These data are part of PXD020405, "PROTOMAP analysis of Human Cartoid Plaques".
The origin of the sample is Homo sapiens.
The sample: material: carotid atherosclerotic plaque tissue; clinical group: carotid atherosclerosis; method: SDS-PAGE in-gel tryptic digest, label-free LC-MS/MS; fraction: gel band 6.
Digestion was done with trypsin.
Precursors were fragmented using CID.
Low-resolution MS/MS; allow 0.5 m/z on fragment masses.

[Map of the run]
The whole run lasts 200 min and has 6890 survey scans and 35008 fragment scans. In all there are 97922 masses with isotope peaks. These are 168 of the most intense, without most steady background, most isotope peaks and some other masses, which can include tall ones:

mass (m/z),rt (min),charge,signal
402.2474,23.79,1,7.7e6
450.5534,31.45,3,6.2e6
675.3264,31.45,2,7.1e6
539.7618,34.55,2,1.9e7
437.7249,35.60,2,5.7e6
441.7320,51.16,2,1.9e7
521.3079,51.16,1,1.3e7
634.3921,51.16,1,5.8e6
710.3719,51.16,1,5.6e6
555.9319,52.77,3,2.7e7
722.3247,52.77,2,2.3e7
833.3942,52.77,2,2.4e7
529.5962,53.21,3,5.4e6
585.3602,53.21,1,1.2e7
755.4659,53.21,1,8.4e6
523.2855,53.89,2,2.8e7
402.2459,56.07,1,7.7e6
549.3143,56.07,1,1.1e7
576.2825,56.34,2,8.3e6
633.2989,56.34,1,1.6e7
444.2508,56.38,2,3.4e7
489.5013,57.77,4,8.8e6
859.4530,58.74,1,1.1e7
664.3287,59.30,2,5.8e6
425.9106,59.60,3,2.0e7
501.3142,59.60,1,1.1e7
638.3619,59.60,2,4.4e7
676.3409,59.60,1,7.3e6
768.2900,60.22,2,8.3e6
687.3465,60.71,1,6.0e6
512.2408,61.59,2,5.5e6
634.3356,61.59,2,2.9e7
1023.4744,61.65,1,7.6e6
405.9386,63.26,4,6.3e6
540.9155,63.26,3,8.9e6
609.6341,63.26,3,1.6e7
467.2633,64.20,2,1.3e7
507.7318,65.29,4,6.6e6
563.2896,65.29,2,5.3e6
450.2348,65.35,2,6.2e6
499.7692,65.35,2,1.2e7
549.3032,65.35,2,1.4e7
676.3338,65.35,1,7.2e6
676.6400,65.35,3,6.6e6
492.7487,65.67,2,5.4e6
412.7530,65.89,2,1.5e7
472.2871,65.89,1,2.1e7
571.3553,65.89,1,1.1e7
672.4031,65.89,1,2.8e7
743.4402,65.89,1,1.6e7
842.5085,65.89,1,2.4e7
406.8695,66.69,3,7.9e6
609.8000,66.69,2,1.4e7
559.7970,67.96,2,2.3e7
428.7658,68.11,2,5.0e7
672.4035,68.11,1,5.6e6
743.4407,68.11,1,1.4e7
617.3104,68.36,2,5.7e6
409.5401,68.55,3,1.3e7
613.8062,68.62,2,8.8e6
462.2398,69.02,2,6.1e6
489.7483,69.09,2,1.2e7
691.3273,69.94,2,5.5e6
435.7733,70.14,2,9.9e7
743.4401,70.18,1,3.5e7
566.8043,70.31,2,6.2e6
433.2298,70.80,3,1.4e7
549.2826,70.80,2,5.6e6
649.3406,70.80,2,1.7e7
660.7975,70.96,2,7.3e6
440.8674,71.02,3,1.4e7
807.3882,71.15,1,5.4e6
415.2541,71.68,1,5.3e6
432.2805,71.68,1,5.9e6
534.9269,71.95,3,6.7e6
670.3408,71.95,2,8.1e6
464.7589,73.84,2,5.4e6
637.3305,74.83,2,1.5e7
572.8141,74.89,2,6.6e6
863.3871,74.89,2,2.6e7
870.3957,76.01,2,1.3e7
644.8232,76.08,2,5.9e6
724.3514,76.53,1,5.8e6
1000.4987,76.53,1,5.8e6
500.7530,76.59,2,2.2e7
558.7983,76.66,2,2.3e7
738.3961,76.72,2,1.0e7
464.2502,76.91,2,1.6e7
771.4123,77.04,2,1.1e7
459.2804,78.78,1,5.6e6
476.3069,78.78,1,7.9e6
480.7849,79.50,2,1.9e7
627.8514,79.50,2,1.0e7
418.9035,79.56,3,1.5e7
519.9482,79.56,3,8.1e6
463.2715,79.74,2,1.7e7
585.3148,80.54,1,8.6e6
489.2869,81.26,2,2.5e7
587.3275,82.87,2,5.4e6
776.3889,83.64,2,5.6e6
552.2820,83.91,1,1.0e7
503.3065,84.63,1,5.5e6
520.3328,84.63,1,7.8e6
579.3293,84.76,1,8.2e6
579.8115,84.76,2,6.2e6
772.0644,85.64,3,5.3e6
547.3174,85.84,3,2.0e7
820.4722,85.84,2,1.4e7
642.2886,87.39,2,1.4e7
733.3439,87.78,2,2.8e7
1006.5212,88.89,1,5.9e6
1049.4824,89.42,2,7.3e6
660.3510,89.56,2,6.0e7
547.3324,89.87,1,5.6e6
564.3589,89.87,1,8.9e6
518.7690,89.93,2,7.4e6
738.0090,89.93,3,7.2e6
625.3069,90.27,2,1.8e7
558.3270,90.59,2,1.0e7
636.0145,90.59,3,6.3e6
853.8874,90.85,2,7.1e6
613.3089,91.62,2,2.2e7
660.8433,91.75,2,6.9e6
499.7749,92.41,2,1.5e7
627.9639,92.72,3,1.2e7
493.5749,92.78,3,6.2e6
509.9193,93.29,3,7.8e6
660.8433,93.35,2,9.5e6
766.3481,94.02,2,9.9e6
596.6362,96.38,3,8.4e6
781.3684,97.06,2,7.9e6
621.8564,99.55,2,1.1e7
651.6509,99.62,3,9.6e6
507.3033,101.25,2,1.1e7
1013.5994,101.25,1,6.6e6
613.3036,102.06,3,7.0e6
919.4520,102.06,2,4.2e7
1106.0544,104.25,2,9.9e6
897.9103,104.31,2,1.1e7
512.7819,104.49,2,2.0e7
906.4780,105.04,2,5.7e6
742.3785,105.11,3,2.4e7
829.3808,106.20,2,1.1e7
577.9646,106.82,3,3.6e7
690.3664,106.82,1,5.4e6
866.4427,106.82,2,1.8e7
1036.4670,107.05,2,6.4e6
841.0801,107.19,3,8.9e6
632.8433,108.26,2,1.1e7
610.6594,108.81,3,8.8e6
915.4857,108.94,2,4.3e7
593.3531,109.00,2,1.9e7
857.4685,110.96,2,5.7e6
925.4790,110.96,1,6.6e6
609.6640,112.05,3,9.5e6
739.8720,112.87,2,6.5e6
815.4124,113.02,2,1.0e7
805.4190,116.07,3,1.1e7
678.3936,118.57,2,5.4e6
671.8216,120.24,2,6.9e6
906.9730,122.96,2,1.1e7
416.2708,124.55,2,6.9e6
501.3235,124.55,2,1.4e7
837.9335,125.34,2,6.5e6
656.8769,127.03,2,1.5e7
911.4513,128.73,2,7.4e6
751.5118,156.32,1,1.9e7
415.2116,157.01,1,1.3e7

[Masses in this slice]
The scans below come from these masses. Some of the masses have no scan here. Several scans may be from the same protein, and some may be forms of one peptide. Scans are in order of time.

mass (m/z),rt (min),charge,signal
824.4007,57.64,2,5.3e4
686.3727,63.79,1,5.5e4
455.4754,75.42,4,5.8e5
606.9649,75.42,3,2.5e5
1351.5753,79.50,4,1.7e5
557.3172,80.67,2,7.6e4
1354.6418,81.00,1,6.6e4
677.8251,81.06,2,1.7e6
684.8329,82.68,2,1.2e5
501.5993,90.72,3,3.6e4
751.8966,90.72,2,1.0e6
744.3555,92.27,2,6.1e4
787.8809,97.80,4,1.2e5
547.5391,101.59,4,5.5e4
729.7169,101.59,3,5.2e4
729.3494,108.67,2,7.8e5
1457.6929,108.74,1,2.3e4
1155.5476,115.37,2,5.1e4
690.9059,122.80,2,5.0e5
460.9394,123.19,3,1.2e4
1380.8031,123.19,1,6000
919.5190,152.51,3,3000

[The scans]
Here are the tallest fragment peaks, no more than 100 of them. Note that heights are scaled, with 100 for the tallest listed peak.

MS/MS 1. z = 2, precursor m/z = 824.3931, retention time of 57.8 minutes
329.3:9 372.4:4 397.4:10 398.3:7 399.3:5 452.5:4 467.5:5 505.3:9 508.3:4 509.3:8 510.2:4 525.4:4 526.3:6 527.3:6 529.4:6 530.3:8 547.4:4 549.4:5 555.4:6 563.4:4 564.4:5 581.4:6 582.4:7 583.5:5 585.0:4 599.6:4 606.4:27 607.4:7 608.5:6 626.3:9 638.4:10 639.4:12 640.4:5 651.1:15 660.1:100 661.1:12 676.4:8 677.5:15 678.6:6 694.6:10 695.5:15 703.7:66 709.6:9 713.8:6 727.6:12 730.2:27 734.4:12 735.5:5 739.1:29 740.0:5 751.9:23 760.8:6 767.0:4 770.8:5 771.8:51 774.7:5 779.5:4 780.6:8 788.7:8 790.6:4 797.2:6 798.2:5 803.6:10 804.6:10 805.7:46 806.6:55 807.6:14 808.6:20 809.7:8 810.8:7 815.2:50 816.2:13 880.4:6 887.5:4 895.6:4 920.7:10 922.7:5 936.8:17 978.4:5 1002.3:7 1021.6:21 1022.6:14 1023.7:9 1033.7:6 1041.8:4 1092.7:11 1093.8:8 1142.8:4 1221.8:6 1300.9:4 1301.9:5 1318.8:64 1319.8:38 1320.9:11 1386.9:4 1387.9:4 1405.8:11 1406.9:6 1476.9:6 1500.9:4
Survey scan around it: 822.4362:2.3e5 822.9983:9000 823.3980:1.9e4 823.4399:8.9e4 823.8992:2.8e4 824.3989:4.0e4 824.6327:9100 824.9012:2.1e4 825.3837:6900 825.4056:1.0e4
What it could be: {"AVASPEATVSQTDENK isolated at M+1": "90%"}
Peak annotations: b4 = 329.3, y3-H2O = 372.4, y4 = 505.3, b6 = 555.4, y5 = 606.4, y5+i = 607.4, b7 = 626.3, y12-H2O²⁺ = 651.1, y12²⁺ = 660.1, y13-H2O²⁺ = 694.6, y13²⁺ = 703.7, y14-H2O²⁺ = 730.2, y6 = 734.4, y6+i = 735.5, y14²⁺ = 739.1, y7-H2O = 803.6, b9-H2O = 808.6, b9-H2O+i = 809.7, precursor-H2O²⁺ = 815.2, b10-H2O = 895.6, y9 = 1021.6, y9+i = 1022.6, b11 = 1041.8, y10 = 1092.7, y10+i = 1093.8, b12 = 1142.8, y11 = 1221.8, y12 = 1318.8, y12+i = 1319.8, b14 = 1386.9, y13 = 1405.8, y13+i = 1406.9, y14 = 1476.9, b15 = 1500.9

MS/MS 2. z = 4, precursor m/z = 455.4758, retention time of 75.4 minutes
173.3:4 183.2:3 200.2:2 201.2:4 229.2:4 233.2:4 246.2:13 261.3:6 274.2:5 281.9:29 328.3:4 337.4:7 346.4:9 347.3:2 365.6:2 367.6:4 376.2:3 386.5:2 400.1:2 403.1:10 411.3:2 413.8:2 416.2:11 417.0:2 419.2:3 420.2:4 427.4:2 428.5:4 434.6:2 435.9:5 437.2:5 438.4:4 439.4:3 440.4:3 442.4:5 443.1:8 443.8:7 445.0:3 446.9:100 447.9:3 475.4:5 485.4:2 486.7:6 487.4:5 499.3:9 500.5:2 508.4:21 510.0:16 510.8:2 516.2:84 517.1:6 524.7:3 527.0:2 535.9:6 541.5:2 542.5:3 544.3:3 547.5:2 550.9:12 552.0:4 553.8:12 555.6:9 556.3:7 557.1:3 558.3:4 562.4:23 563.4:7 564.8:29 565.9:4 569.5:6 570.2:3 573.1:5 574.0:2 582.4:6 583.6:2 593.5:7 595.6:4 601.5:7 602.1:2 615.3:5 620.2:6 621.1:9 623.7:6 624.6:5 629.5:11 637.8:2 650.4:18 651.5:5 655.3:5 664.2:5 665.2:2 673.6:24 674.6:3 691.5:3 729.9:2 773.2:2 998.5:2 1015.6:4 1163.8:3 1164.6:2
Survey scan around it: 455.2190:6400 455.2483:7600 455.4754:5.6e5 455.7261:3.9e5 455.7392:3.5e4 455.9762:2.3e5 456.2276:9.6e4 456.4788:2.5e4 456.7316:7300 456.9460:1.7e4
What it could be: {"SKGEPRDSGTLQ(deam)SQEAK": "90%"}
Peak annotations: y5²⁺ = 281.9, y6²⁺ = 346.4, y7²⁺ = 403.1, y4 = 475.4, b5 = 499.3, b5+i = 500.5, b10²⁺ = 508.4, y14³⁺ or y10-H2O²⁺ = 516.2, y5-H2O = 544.3, b11-H2O²⁺ = 555.6, y5 = 562.4, y5+i = 563.4, b11²⁺ = 564.8, b12²⁺ = 629.5, b6 = 655.3

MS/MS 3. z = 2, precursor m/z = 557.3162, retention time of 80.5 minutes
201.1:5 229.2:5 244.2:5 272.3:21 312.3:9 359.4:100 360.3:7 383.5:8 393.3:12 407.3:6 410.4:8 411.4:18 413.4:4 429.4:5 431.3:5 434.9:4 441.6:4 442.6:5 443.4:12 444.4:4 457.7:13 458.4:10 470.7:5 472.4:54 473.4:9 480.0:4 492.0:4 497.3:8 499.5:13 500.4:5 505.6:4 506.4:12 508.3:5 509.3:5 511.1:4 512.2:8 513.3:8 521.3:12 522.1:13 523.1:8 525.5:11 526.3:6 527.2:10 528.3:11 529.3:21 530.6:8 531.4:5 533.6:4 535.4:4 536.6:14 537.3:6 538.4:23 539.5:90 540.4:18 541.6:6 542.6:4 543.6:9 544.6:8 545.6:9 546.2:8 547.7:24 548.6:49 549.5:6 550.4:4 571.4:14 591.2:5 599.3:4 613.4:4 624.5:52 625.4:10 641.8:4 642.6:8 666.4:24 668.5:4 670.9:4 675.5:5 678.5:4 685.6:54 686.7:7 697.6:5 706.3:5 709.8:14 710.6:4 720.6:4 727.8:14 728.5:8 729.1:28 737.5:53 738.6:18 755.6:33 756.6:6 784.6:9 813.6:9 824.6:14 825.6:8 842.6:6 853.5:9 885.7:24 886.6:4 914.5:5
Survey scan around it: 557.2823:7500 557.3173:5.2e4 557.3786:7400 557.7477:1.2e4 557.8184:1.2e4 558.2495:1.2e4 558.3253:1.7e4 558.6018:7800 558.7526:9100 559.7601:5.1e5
What it could be: {"R(me)TSLPC(cam)IPR": "80%", "something else": "20%"}
Peak annotations: a2 = 244.2, y2 or b2 = 272.3, b3 = 359.4, b3+i = 360.3, b4 = 472.4, b4+i = 473.4, y4-NH3 = 528.3, y4 = 545.6, precursor-H2O²⁺ = 548.6, y5 = 642.6, y6 = 755.6, y6+i = 756.6, b7-H2O or y7-H2O = 824.6

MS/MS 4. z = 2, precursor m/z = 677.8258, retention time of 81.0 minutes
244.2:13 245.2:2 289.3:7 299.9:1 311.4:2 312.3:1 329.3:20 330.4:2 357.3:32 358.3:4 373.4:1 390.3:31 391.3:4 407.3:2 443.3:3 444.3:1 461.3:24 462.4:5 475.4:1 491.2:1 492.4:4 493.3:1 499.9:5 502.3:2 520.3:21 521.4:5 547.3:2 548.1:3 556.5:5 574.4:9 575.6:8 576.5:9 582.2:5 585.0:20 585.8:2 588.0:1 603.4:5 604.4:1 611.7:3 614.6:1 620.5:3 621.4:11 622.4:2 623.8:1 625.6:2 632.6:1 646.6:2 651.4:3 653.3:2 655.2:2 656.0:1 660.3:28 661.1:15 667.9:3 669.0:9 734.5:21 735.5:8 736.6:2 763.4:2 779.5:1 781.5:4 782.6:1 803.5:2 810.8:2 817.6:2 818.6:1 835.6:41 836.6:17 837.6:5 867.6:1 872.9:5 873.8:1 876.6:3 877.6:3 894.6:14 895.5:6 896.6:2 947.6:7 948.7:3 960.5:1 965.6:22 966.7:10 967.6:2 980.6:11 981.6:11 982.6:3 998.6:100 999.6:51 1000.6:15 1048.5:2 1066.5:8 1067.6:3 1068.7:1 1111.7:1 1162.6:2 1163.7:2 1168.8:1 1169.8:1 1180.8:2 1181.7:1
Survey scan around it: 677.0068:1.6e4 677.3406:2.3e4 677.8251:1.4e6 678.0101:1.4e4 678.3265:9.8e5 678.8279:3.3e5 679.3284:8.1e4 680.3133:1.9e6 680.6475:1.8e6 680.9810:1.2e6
What it could be: {"DAGIYTC(cam)IATNR": "99%"}
Peak annotations: b3 = 244.2, y2 = 289.3, a4 = 329.3, b4 = 357.3, b4+i = 358.3, y3 = 390.3, y3+i = 391.3, y4-H2O = 443.3, y4 = 461.3, y4+i = 462.4, a5 = 492.4, y8²⁺ = 499.9, b5-H2O = 502.3, b5 = 520.3, b5+i = 521.4, y5 = 574.4, y10²⁺ = 585.0, b6-H2O = 603.4, b6-H2O+i = 604.4, y11²⁺ = 620.5, b6 = 621.4, b6+i = 622.4, precursor-H2O²⁺ = 669.0, y6 = 734.5, y6+i = 735.5, b7-H2O = 763.4, b7 = 781.5, b7+i = 782.6, y7 = 835.6, y7+i = 836.6, b8-H2O = 876.6, b8 = 894.6, b8+i = 895.5, b9-H2O = 947.6, b9-H2O+i = 948.7, b9 = 965.6, b9+i = 966.7, y8-H2O = 980.6, y8-NH3 = 981.6, y8-NH3+i = 982.6, y8 = 998.6, y8+i = 999.6, b10-H2O = 1048.5, b10 = 1066.5, b10+i = 1067.6

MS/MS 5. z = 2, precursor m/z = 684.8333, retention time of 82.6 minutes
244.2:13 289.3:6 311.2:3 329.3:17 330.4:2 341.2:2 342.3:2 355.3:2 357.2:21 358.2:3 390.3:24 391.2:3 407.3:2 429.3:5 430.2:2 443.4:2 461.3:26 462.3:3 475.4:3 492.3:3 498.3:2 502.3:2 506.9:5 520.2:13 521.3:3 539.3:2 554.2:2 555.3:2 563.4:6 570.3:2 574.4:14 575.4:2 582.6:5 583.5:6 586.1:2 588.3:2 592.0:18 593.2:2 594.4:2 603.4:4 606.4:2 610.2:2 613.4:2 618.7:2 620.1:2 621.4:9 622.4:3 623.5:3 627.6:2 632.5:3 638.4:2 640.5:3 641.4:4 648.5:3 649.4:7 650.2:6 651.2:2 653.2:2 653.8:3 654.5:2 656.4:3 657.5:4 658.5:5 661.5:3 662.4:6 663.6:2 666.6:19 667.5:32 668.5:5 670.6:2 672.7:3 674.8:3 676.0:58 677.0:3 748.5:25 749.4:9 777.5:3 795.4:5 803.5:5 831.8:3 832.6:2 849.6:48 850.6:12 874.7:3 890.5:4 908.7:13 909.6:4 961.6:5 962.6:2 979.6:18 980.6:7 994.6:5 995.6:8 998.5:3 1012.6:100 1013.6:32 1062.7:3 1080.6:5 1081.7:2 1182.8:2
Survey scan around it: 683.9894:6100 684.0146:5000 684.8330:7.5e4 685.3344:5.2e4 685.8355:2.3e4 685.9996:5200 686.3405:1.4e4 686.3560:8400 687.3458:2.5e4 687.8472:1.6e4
Relative to scan 4, the neutral mass is about 14.02 Da heavier. Recurring here: that scan's b3, b4, b5, b6, y2, y3, y4 and y5. Shifted by that mass: that scan's b7 to 795.4, b8 to 908.7, b9 to 979.6, b10 to 1080.6, y6 to 748.5.
What it could be: {"DAGIYTC(pam)IATNR": "90%"}
Peak annotations: b3 = 244.2, y2 = 289.3, a4 = 329.3, b4 = 357.2, b4+i = 358.2, y3 = 390.3, y3+i = 391.2, y4 = 461.3, y4+i = 462.3, a5 = 492.3, y8²⁺ = 506.9, b5 = 520.2, b5+i = 521.3, y9²⁺ = 563.4, y5 = 574.4, y5+i = 575.4, y10²⁺ = 592.0, b6-H2O = 603.4, b6 = 621.4, b6+i = 622.4, precursor-H2O²⁺ = 676.0, y6 = 748.5, y6+i = 749.4, b7 = 795.4, y7 = 849.6, y7+i = 850.6, b8-H2O = 890.5, b8 = 908.7, b8+i = 909.6, b9-H2O = 961.6, b9-H2O+i = 962.6, b9 = 979.6, b9+i = 980.6, y8-H2O = 994.6, y8-NH3 = 995.6, y8 = 1012.6, y8+i = 1013.6, b10 = 1080.6, b10+i = 1081.7

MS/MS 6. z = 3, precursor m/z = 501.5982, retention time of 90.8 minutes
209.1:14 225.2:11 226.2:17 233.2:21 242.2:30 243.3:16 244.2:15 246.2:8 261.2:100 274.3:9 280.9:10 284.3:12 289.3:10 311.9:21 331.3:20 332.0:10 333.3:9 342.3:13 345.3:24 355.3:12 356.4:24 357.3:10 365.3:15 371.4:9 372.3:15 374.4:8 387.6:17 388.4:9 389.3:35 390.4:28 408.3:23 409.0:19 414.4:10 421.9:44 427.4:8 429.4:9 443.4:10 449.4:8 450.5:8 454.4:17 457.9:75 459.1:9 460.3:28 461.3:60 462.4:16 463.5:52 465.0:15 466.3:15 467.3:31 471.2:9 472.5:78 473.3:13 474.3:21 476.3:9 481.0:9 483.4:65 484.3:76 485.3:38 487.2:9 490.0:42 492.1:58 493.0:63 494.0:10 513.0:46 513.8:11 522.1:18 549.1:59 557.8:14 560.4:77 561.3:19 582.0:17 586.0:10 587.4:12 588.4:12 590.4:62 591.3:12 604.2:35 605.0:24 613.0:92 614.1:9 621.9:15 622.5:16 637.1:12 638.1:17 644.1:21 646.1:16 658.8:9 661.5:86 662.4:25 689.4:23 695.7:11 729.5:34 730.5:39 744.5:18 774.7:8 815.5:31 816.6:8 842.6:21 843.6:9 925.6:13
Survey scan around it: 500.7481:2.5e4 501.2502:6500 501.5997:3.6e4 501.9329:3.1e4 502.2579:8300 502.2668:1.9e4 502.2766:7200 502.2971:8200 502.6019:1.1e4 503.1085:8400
What it could be: {"FLQAPGDLTVQEGK": "99%"}
Peak annotations: a2 = 233.2, b2 = 261.2, y3 = 333.3, b7²⁺ = 365.3, b3 = 389.3, b8²⁺ = 421.9, b4 = 460.3, y4 = 461.3, y4+i = 462.4, b9-H2O²⁺ = 463.5, b9²⁺ = 472.5, b10-H2O²⁺ = 513.0, y5 = 560.4, y5+i = 561.3, b11²⁺ = 586.0, y12²⁺ = 621.9, y6 = 661.5, y6+i = 662.4, b7 = 729.5

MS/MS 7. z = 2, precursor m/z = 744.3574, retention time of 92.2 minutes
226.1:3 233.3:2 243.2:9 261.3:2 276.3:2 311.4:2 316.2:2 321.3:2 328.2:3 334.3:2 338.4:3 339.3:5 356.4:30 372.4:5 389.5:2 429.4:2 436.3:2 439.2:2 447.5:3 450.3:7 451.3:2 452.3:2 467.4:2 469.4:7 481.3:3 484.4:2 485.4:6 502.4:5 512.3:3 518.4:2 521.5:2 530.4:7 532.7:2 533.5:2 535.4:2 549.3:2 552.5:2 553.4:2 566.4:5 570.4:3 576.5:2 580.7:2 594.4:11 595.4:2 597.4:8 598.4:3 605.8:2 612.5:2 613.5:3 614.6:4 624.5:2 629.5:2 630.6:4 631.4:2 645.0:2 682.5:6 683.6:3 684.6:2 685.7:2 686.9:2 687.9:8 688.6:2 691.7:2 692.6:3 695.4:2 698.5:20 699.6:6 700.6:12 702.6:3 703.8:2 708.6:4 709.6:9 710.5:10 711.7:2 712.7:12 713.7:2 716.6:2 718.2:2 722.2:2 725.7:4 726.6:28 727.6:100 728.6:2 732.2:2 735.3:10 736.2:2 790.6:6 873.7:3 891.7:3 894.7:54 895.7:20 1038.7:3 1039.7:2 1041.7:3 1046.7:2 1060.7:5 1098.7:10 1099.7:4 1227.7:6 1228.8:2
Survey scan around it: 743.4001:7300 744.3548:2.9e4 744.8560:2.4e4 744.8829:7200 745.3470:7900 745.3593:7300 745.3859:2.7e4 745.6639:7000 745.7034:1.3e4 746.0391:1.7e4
What it could be: {"IFEGM(ox)PVTFTC(cam)R(me)": "90%"}
Peak annotations: b2-H2O = 243.2, b3-H2O = 372.4, b4-H2O = 429.4, y3 = 450.3, y3+i = 451.3, a5 = 566.4, b5-H2O = 576.5, b5 = 594.4, b5+i = 595.4, y4 = 597.4, y4+i = 598.4, y11²⁺ = 687.9, y5 = 698.5, y5+i = 699.6, precursor-H2O²⁺ = 735.3, b7 = 790.6, b8 = 891.7, y7 = 894.7, y7+i = 895.7, b9 = 1038.7, b9+i = 1039.7, y8 = 1041.7, y9 = 1098.7, y9+i = 1099.7, y10 = 1227.7, y10+i = 1228.8

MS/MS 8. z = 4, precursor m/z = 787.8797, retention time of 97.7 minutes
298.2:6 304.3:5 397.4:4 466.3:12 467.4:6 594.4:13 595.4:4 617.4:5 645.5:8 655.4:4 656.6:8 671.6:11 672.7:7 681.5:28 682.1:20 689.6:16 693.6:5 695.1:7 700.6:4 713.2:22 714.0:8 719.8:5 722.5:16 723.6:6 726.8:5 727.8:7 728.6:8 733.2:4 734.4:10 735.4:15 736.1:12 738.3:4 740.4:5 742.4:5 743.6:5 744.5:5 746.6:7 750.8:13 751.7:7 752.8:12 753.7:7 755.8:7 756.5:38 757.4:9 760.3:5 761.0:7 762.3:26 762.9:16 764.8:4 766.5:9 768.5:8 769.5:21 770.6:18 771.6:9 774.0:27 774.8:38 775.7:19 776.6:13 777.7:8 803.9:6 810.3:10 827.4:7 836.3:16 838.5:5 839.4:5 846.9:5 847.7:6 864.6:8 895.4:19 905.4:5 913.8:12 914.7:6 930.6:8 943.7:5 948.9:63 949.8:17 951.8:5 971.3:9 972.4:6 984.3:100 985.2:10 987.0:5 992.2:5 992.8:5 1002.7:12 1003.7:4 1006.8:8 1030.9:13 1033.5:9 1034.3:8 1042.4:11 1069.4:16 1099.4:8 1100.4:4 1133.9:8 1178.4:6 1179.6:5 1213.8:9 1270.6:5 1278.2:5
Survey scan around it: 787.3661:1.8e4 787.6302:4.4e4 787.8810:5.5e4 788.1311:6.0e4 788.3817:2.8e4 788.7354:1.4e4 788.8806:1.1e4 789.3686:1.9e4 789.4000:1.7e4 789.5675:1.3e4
What it could be: {"QSGQTDPLQKEELQ(deam)SGVDAANSAAQQYQR": "35%", "QSGQTDPLQKEELQSGVDAANSAAQQYQR isolated at M+1": "25%", "QSGQTDPLQKEELQSGVDAAN(deam)SAAQQYQR": "15%", "QSGQTDPLQ(deam)KEELQSGVDAANSAAQQYQR": "10%"}
Peak annotations, assuming the first: y3 = 466.3, y4 = 594.4, y4+i = 595.4, b6 = 617.4, b12²⁺ = 671.6, y5 = 722.5, y5+i = 723.6, y21³⁺ = 774.8, b8 = 827.4, b15²⁺ = 836.3, b17²⁺ = 913.8, b18²⁺ = 971.3, y19²⁺ or b20-H2O²⁺ = 1033.5, b20²⁺ = 1042.4, b25²⁺ = 1278.2

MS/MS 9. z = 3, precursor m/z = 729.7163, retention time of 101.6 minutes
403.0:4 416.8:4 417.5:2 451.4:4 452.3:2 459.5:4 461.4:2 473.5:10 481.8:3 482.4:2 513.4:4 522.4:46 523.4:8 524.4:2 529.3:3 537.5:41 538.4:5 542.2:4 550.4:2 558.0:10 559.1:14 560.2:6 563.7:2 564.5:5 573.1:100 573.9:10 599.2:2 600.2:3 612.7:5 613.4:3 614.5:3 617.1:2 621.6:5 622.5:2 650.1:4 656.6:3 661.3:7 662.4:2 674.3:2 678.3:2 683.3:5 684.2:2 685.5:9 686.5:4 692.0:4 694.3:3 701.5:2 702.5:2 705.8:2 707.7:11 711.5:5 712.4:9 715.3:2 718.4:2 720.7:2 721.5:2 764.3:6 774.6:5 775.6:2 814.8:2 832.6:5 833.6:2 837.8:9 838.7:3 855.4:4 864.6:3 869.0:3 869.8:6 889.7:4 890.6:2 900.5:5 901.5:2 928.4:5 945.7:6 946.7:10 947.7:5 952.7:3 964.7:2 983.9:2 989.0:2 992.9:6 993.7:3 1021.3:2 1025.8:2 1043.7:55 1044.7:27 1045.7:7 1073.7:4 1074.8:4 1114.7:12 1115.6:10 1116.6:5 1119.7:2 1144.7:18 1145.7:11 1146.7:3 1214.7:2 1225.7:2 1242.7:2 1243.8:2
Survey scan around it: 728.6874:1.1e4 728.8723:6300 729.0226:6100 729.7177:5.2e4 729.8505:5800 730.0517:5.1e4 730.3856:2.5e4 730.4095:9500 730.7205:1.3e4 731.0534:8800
Relative to scan 6, this peptide measures about 684.35 Da heavier. Shared peaks include scan 6's y4. Moved by the same mass, divided by the ion's charge: scan 6's b2 to 945.7 (b7 here), b3 to 1073.7 (b8 here), b4 to 1144.7 (b9 here), b7²⁺ to 707.7 (b12²⁺ here).
What it could be: {"FFRPHFLQAPGDLTVQEGK": "99%"}
Peak annotations: b3 = 451.4, y4 = 461.4, b7²⁺ = 473.5, y10²⁺ = 522.4, b8²⁺ = 537.5, y11²⁺ = 558.0, b9²⁺ = 573.1, b5 = 685.5, b5+i = 686.5, b12²⁺ = 707.7, y7 = 774.6, y7+i = 775.6, b6 = 832.6, b6+i = 833.6, y16²⁺ = 869.0, b7 = 945.7, y9 = 946.7, y9+i = 947.7, y10 = 1043.7, y10+i = 1044.7, b8 = 1073.7, y11 = 1114.7, y11+i = 1115.6, b9 = 1144.7, b9+i = 1145.7

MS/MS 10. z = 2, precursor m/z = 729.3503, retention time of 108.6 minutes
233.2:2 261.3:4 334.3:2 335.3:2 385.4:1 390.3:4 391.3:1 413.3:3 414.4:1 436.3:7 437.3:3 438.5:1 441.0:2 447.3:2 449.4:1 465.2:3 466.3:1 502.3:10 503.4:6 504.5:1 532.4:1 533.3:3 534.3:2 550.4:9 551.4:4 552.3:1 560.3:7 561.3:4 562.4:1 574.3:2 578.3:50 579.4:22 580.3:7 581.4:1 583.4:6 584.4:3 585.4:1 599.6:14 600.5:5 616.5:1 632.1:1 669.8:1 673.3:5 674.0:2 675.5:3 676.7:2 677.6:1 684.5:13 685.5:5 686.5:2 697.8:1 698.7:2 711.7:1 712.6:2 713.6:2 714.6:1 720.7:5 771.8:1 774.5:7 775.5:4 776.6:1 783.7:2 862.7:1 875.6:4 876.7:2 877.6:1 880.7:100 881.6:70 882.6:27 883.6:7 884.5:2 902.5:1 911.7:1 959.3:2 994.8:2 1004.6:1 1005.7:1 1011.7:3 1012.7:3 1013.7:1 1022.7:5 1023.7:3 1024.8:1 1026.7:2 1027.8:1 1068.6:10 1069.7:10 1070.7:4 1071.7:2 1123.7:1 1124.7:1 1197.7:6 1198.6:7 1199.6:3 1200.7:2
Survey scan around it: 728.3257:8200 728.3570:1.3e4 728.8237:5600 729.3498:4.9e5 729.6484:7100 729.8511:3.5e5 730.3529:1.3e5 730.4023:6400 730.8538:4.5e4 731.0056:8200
Compared with scan 7, the neutral mass is about 30.01 Da lighter. Moved by the same mass: scan 7's y8 to 1011.7, y9 to 1068.6, y10 to 1197.7.
What it could be: {"IFEGMPVTFTC(cam)R": "99%"}
Peak annotations: b2 = 261.3, y2 = 335.3, b3 = 390.3, b3+i = 391.3, y3 = 436.3, b4 = 447.3, a5 = 550.4, b5-H2O = 560.3, b5 = 578.3, b5+i = 579.4, y4 = 583.4, y4+i = 584.4, y10²⁺ = 599.6, b6 = 675.5, y5 = 684.5, y5+i = 685.5, b7 = 774.5, b7+i = 775.5, b8 = 875.6, b8+i = 876.7, y7 = 880.7, y7+i = 881.6, y8 = 1011.7, b9 = 1022.7, b9+i = 1023.7, y9 = 1068.6, y10 = 1197.7

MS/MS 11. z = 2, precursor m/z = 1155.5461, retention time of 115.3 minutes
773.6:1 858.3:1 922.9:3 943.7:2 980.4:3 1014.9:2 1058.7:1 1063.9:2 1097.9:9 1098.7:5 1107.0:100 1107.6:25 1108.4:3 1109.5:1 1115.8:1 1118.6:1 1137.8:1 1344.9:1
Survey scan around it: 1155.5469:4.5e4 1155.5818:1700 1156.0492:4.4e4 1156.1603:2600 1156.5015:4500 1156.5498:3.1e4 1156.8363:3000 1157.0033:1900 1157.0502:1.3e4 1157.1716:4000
What it could be: {"IAS(ph)DEEIQGTKDAVIQDLER": "80%", "something else": "20%"}
Peak annotations: y6 = 773.6, y16²⁺ = 922.9, y8 = 943.7, y17²⁺ = 980.4, y18-H3PO4²⁺ = 1014.9, y9 = 1058.7, y18²⁺ = 1063.9, precursor-H3PO4²⁺ = 1107.0, b10-NH3 = 1107.6

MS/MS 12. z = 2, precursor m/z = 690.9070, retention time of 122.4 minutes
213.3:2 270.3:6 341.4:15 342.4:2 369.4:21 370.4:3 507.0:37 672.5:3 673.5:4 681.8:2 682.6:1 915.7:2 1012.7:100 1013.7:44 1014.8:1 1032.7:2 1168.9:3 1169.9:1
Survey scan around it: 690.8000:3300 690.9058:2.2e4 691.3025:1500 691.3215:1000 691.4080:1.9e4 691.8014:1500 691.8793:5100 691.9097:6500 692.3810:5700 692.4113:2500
What it could be: {"VLGVPPPQIFWK": "90%"}
Peak annotations: b2 = 213.3, b3 = 270.3, a4 = 341.4, b4 = 369.4, b4+i = 370.4, y8²⁺ = 507.0, precursor-H2O²⁺ = 681.8, y7 = 915.7, y8 = 1012.7, y8+i = 1013.7, y10 = 1168.9, y10+i = 1169.9

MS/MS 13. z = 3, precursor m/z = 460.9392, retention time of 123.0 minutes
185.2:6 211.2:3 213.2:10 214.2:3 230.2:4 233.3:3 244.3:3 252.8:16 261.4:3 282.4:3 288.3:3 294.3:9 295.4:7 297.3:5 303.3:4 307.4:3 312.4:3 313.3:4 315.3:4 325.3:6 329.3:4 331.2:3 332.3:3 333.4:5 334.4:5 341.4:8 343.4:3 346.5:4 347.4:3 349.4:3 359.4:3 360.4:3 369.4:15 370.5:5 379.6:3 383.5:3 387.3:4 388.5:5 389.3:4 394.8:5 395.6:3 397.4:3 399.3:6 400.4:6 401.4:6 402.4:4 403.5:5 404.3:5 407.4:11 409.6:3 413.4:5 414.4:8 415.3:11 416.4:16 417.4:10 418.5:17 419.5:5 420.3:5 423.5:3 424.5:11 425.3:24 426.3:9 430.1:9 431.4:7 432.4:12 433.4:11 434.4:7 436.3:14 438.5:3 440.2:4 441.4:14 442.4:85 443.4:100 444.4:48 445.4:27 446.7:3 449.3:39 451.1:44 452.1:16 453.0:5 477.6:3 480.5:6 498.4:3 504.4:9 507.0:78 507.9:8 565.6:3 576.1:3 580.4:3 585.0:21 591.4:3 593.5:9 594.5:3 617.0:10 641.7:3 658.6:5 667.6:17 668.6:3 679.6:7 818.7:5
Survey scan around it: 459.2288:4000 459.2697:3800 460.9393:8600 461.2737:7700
The same neutral mass as scan 12, in a different charge state. Shared peaks include scan 12's b2, b4 and y8²⁺.
What it could be: {"VLGVPPPQIFWK": "99%"}
Peak annotations: b2 = 213.2, b4 = 369.4, b4+i = 370.5, b9-H2O²⁺ = 442.4, b9²⁺ = 451.1, y8²⁺ = 507.0, y10²⁺ = 585.0, y4 = 593.5, y4+i = 594.5

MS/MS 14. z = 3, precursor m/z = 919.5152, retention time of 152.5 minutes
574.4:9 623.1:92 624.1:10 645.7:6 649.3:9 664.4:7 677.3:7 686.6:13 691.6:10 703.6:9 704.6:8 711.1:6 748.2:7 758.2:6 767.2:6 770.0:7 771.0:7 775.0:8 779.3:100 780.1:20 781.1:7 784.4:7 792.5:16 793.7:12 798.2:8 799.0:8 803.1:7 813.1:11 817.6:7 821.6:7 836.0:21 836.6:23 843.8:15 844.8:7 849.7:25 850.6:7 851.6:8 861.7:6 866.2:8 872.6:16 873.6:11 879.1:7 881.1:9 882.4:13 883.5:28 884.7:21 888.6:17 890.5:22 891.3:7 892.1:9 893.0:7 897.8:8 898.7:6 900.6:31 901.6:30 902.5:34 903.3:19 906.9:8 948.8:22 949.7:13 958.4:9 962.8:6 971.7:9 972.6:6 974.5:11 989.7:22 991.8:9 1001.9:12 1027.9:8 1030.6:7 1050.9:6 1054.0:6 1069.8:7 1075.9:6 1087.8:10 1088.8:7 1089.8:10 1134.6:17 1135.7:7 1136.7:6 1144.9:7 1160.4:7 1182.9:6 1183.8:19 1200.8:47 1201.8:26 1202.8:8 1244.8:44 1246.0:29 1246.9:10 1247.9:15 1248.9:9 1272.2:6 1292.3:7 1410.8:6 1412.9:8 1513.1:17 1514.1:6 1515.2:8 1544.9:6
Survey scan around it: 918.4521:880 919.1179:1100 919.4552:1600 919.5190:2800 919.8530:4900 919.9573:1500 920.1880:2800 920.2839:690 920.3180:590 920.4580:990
What it could be: {"SQTPAAFLSALLPSQPPPAAVNALGLPK": "90%"}
Peak annotations: y12²⁺ = 574.4, y13²⁺ = 623.1, b7 = 703.6, y16²⁺ = 779.3, y17²⁺ = 836.0, y18²⁺ = 892.1, b18²⁺ = 902.5, b10 = 974.5, y21²⁺ = 1027.9, y11 = 1050.9, b11 = 1087.8, b11+i = 1088.8, b12-NH3 = 1183.8, b12 or b25²⁺ = 1200.8, y13 = 1244.8, y13+i = 1246.0

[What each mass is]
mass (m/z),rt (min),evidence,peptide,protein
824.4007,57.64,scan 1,AVASPEATVSQTDENK isolated at M+1,WASHC2C (or a close relative)
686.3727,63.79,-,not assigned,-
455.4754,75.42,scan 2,SKGEPRDSGTLQ(deam)SQEAK,WASHC2C (or a close relative)
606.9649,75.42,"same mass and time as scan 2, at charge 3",SKGEPRDSGTLQ(deam)SQEAK,WASHC2C (or a close relative)
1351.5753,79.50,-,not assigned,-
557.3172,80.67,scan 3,R(me)TSLPC(cam)IPR (uncertain),"PDE3A, if the peptide is right"
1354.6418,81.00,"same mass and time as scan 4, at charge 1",DAGIYTC(cam)IATNR,PALLD
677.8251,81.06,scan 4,DAGIYTC(cam)IATNR,PALLD
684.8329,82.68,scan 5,DAGIYTC(pam)IATNR,PALLD
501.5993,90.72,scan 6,FLQAPGDLTVQEGK,PALLD
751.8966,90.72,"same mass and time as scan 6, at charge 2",FLQAPGDLTVQEGK,PALLD
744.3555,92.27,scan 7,IFEGM(ox)PVTFTC(cam)R(me),PALLD
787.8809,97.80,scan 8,QSGQTDPLQKEELQ(deam)SGVDAANSAAQQYQR (modification uncertain),IQGAP1
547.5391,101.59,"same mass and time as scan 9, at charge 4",FFRPHFLQAPGDLTVQEGK,PALLD
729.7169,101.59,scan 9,FFRPHFLQAPGDLTVQEGK,PALLD
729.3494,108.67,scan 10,IFEGMPVTFTC(cam)R,PALLD
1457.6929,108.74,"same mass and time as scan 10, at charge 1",IFEGMPVTFTC(cam)R,PALLD
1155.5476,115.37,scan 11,IAS(ph)DEEIQGTKDAVIQDLER (uncertain),"PALLD, if the peptide is right"
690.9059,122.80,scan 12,VLGVPPPQIFWK,PALLD
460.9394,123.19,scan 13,VLGVPPPQIFWK,PALLD
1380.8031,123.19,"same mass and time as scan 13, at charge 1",VLGVPPPQIFWK,PALLD
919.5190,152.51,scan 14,SQTPAAFLSALLPSQPPPAAVNALGLPK,PALLD

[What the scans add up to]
- Scans 1 and 2: 2 peptides of WASH complex subunit 2C (WASHC2C, Q9Y4E1). These scans cover residues 495-510 and 641-657 of its 1341 residues. Each could also come from a close relative.
- Scans 4, 5, 6, 7, 9, 10, 12, 13 and 14: 6 peptides of Palladin (PALLD, Q8WX93). These scans cover residues 847-874, 1012-1023, 1132-1150, 1202-1213 and 1257-1268 of its 1383 residues. Scan 11 may belong here too.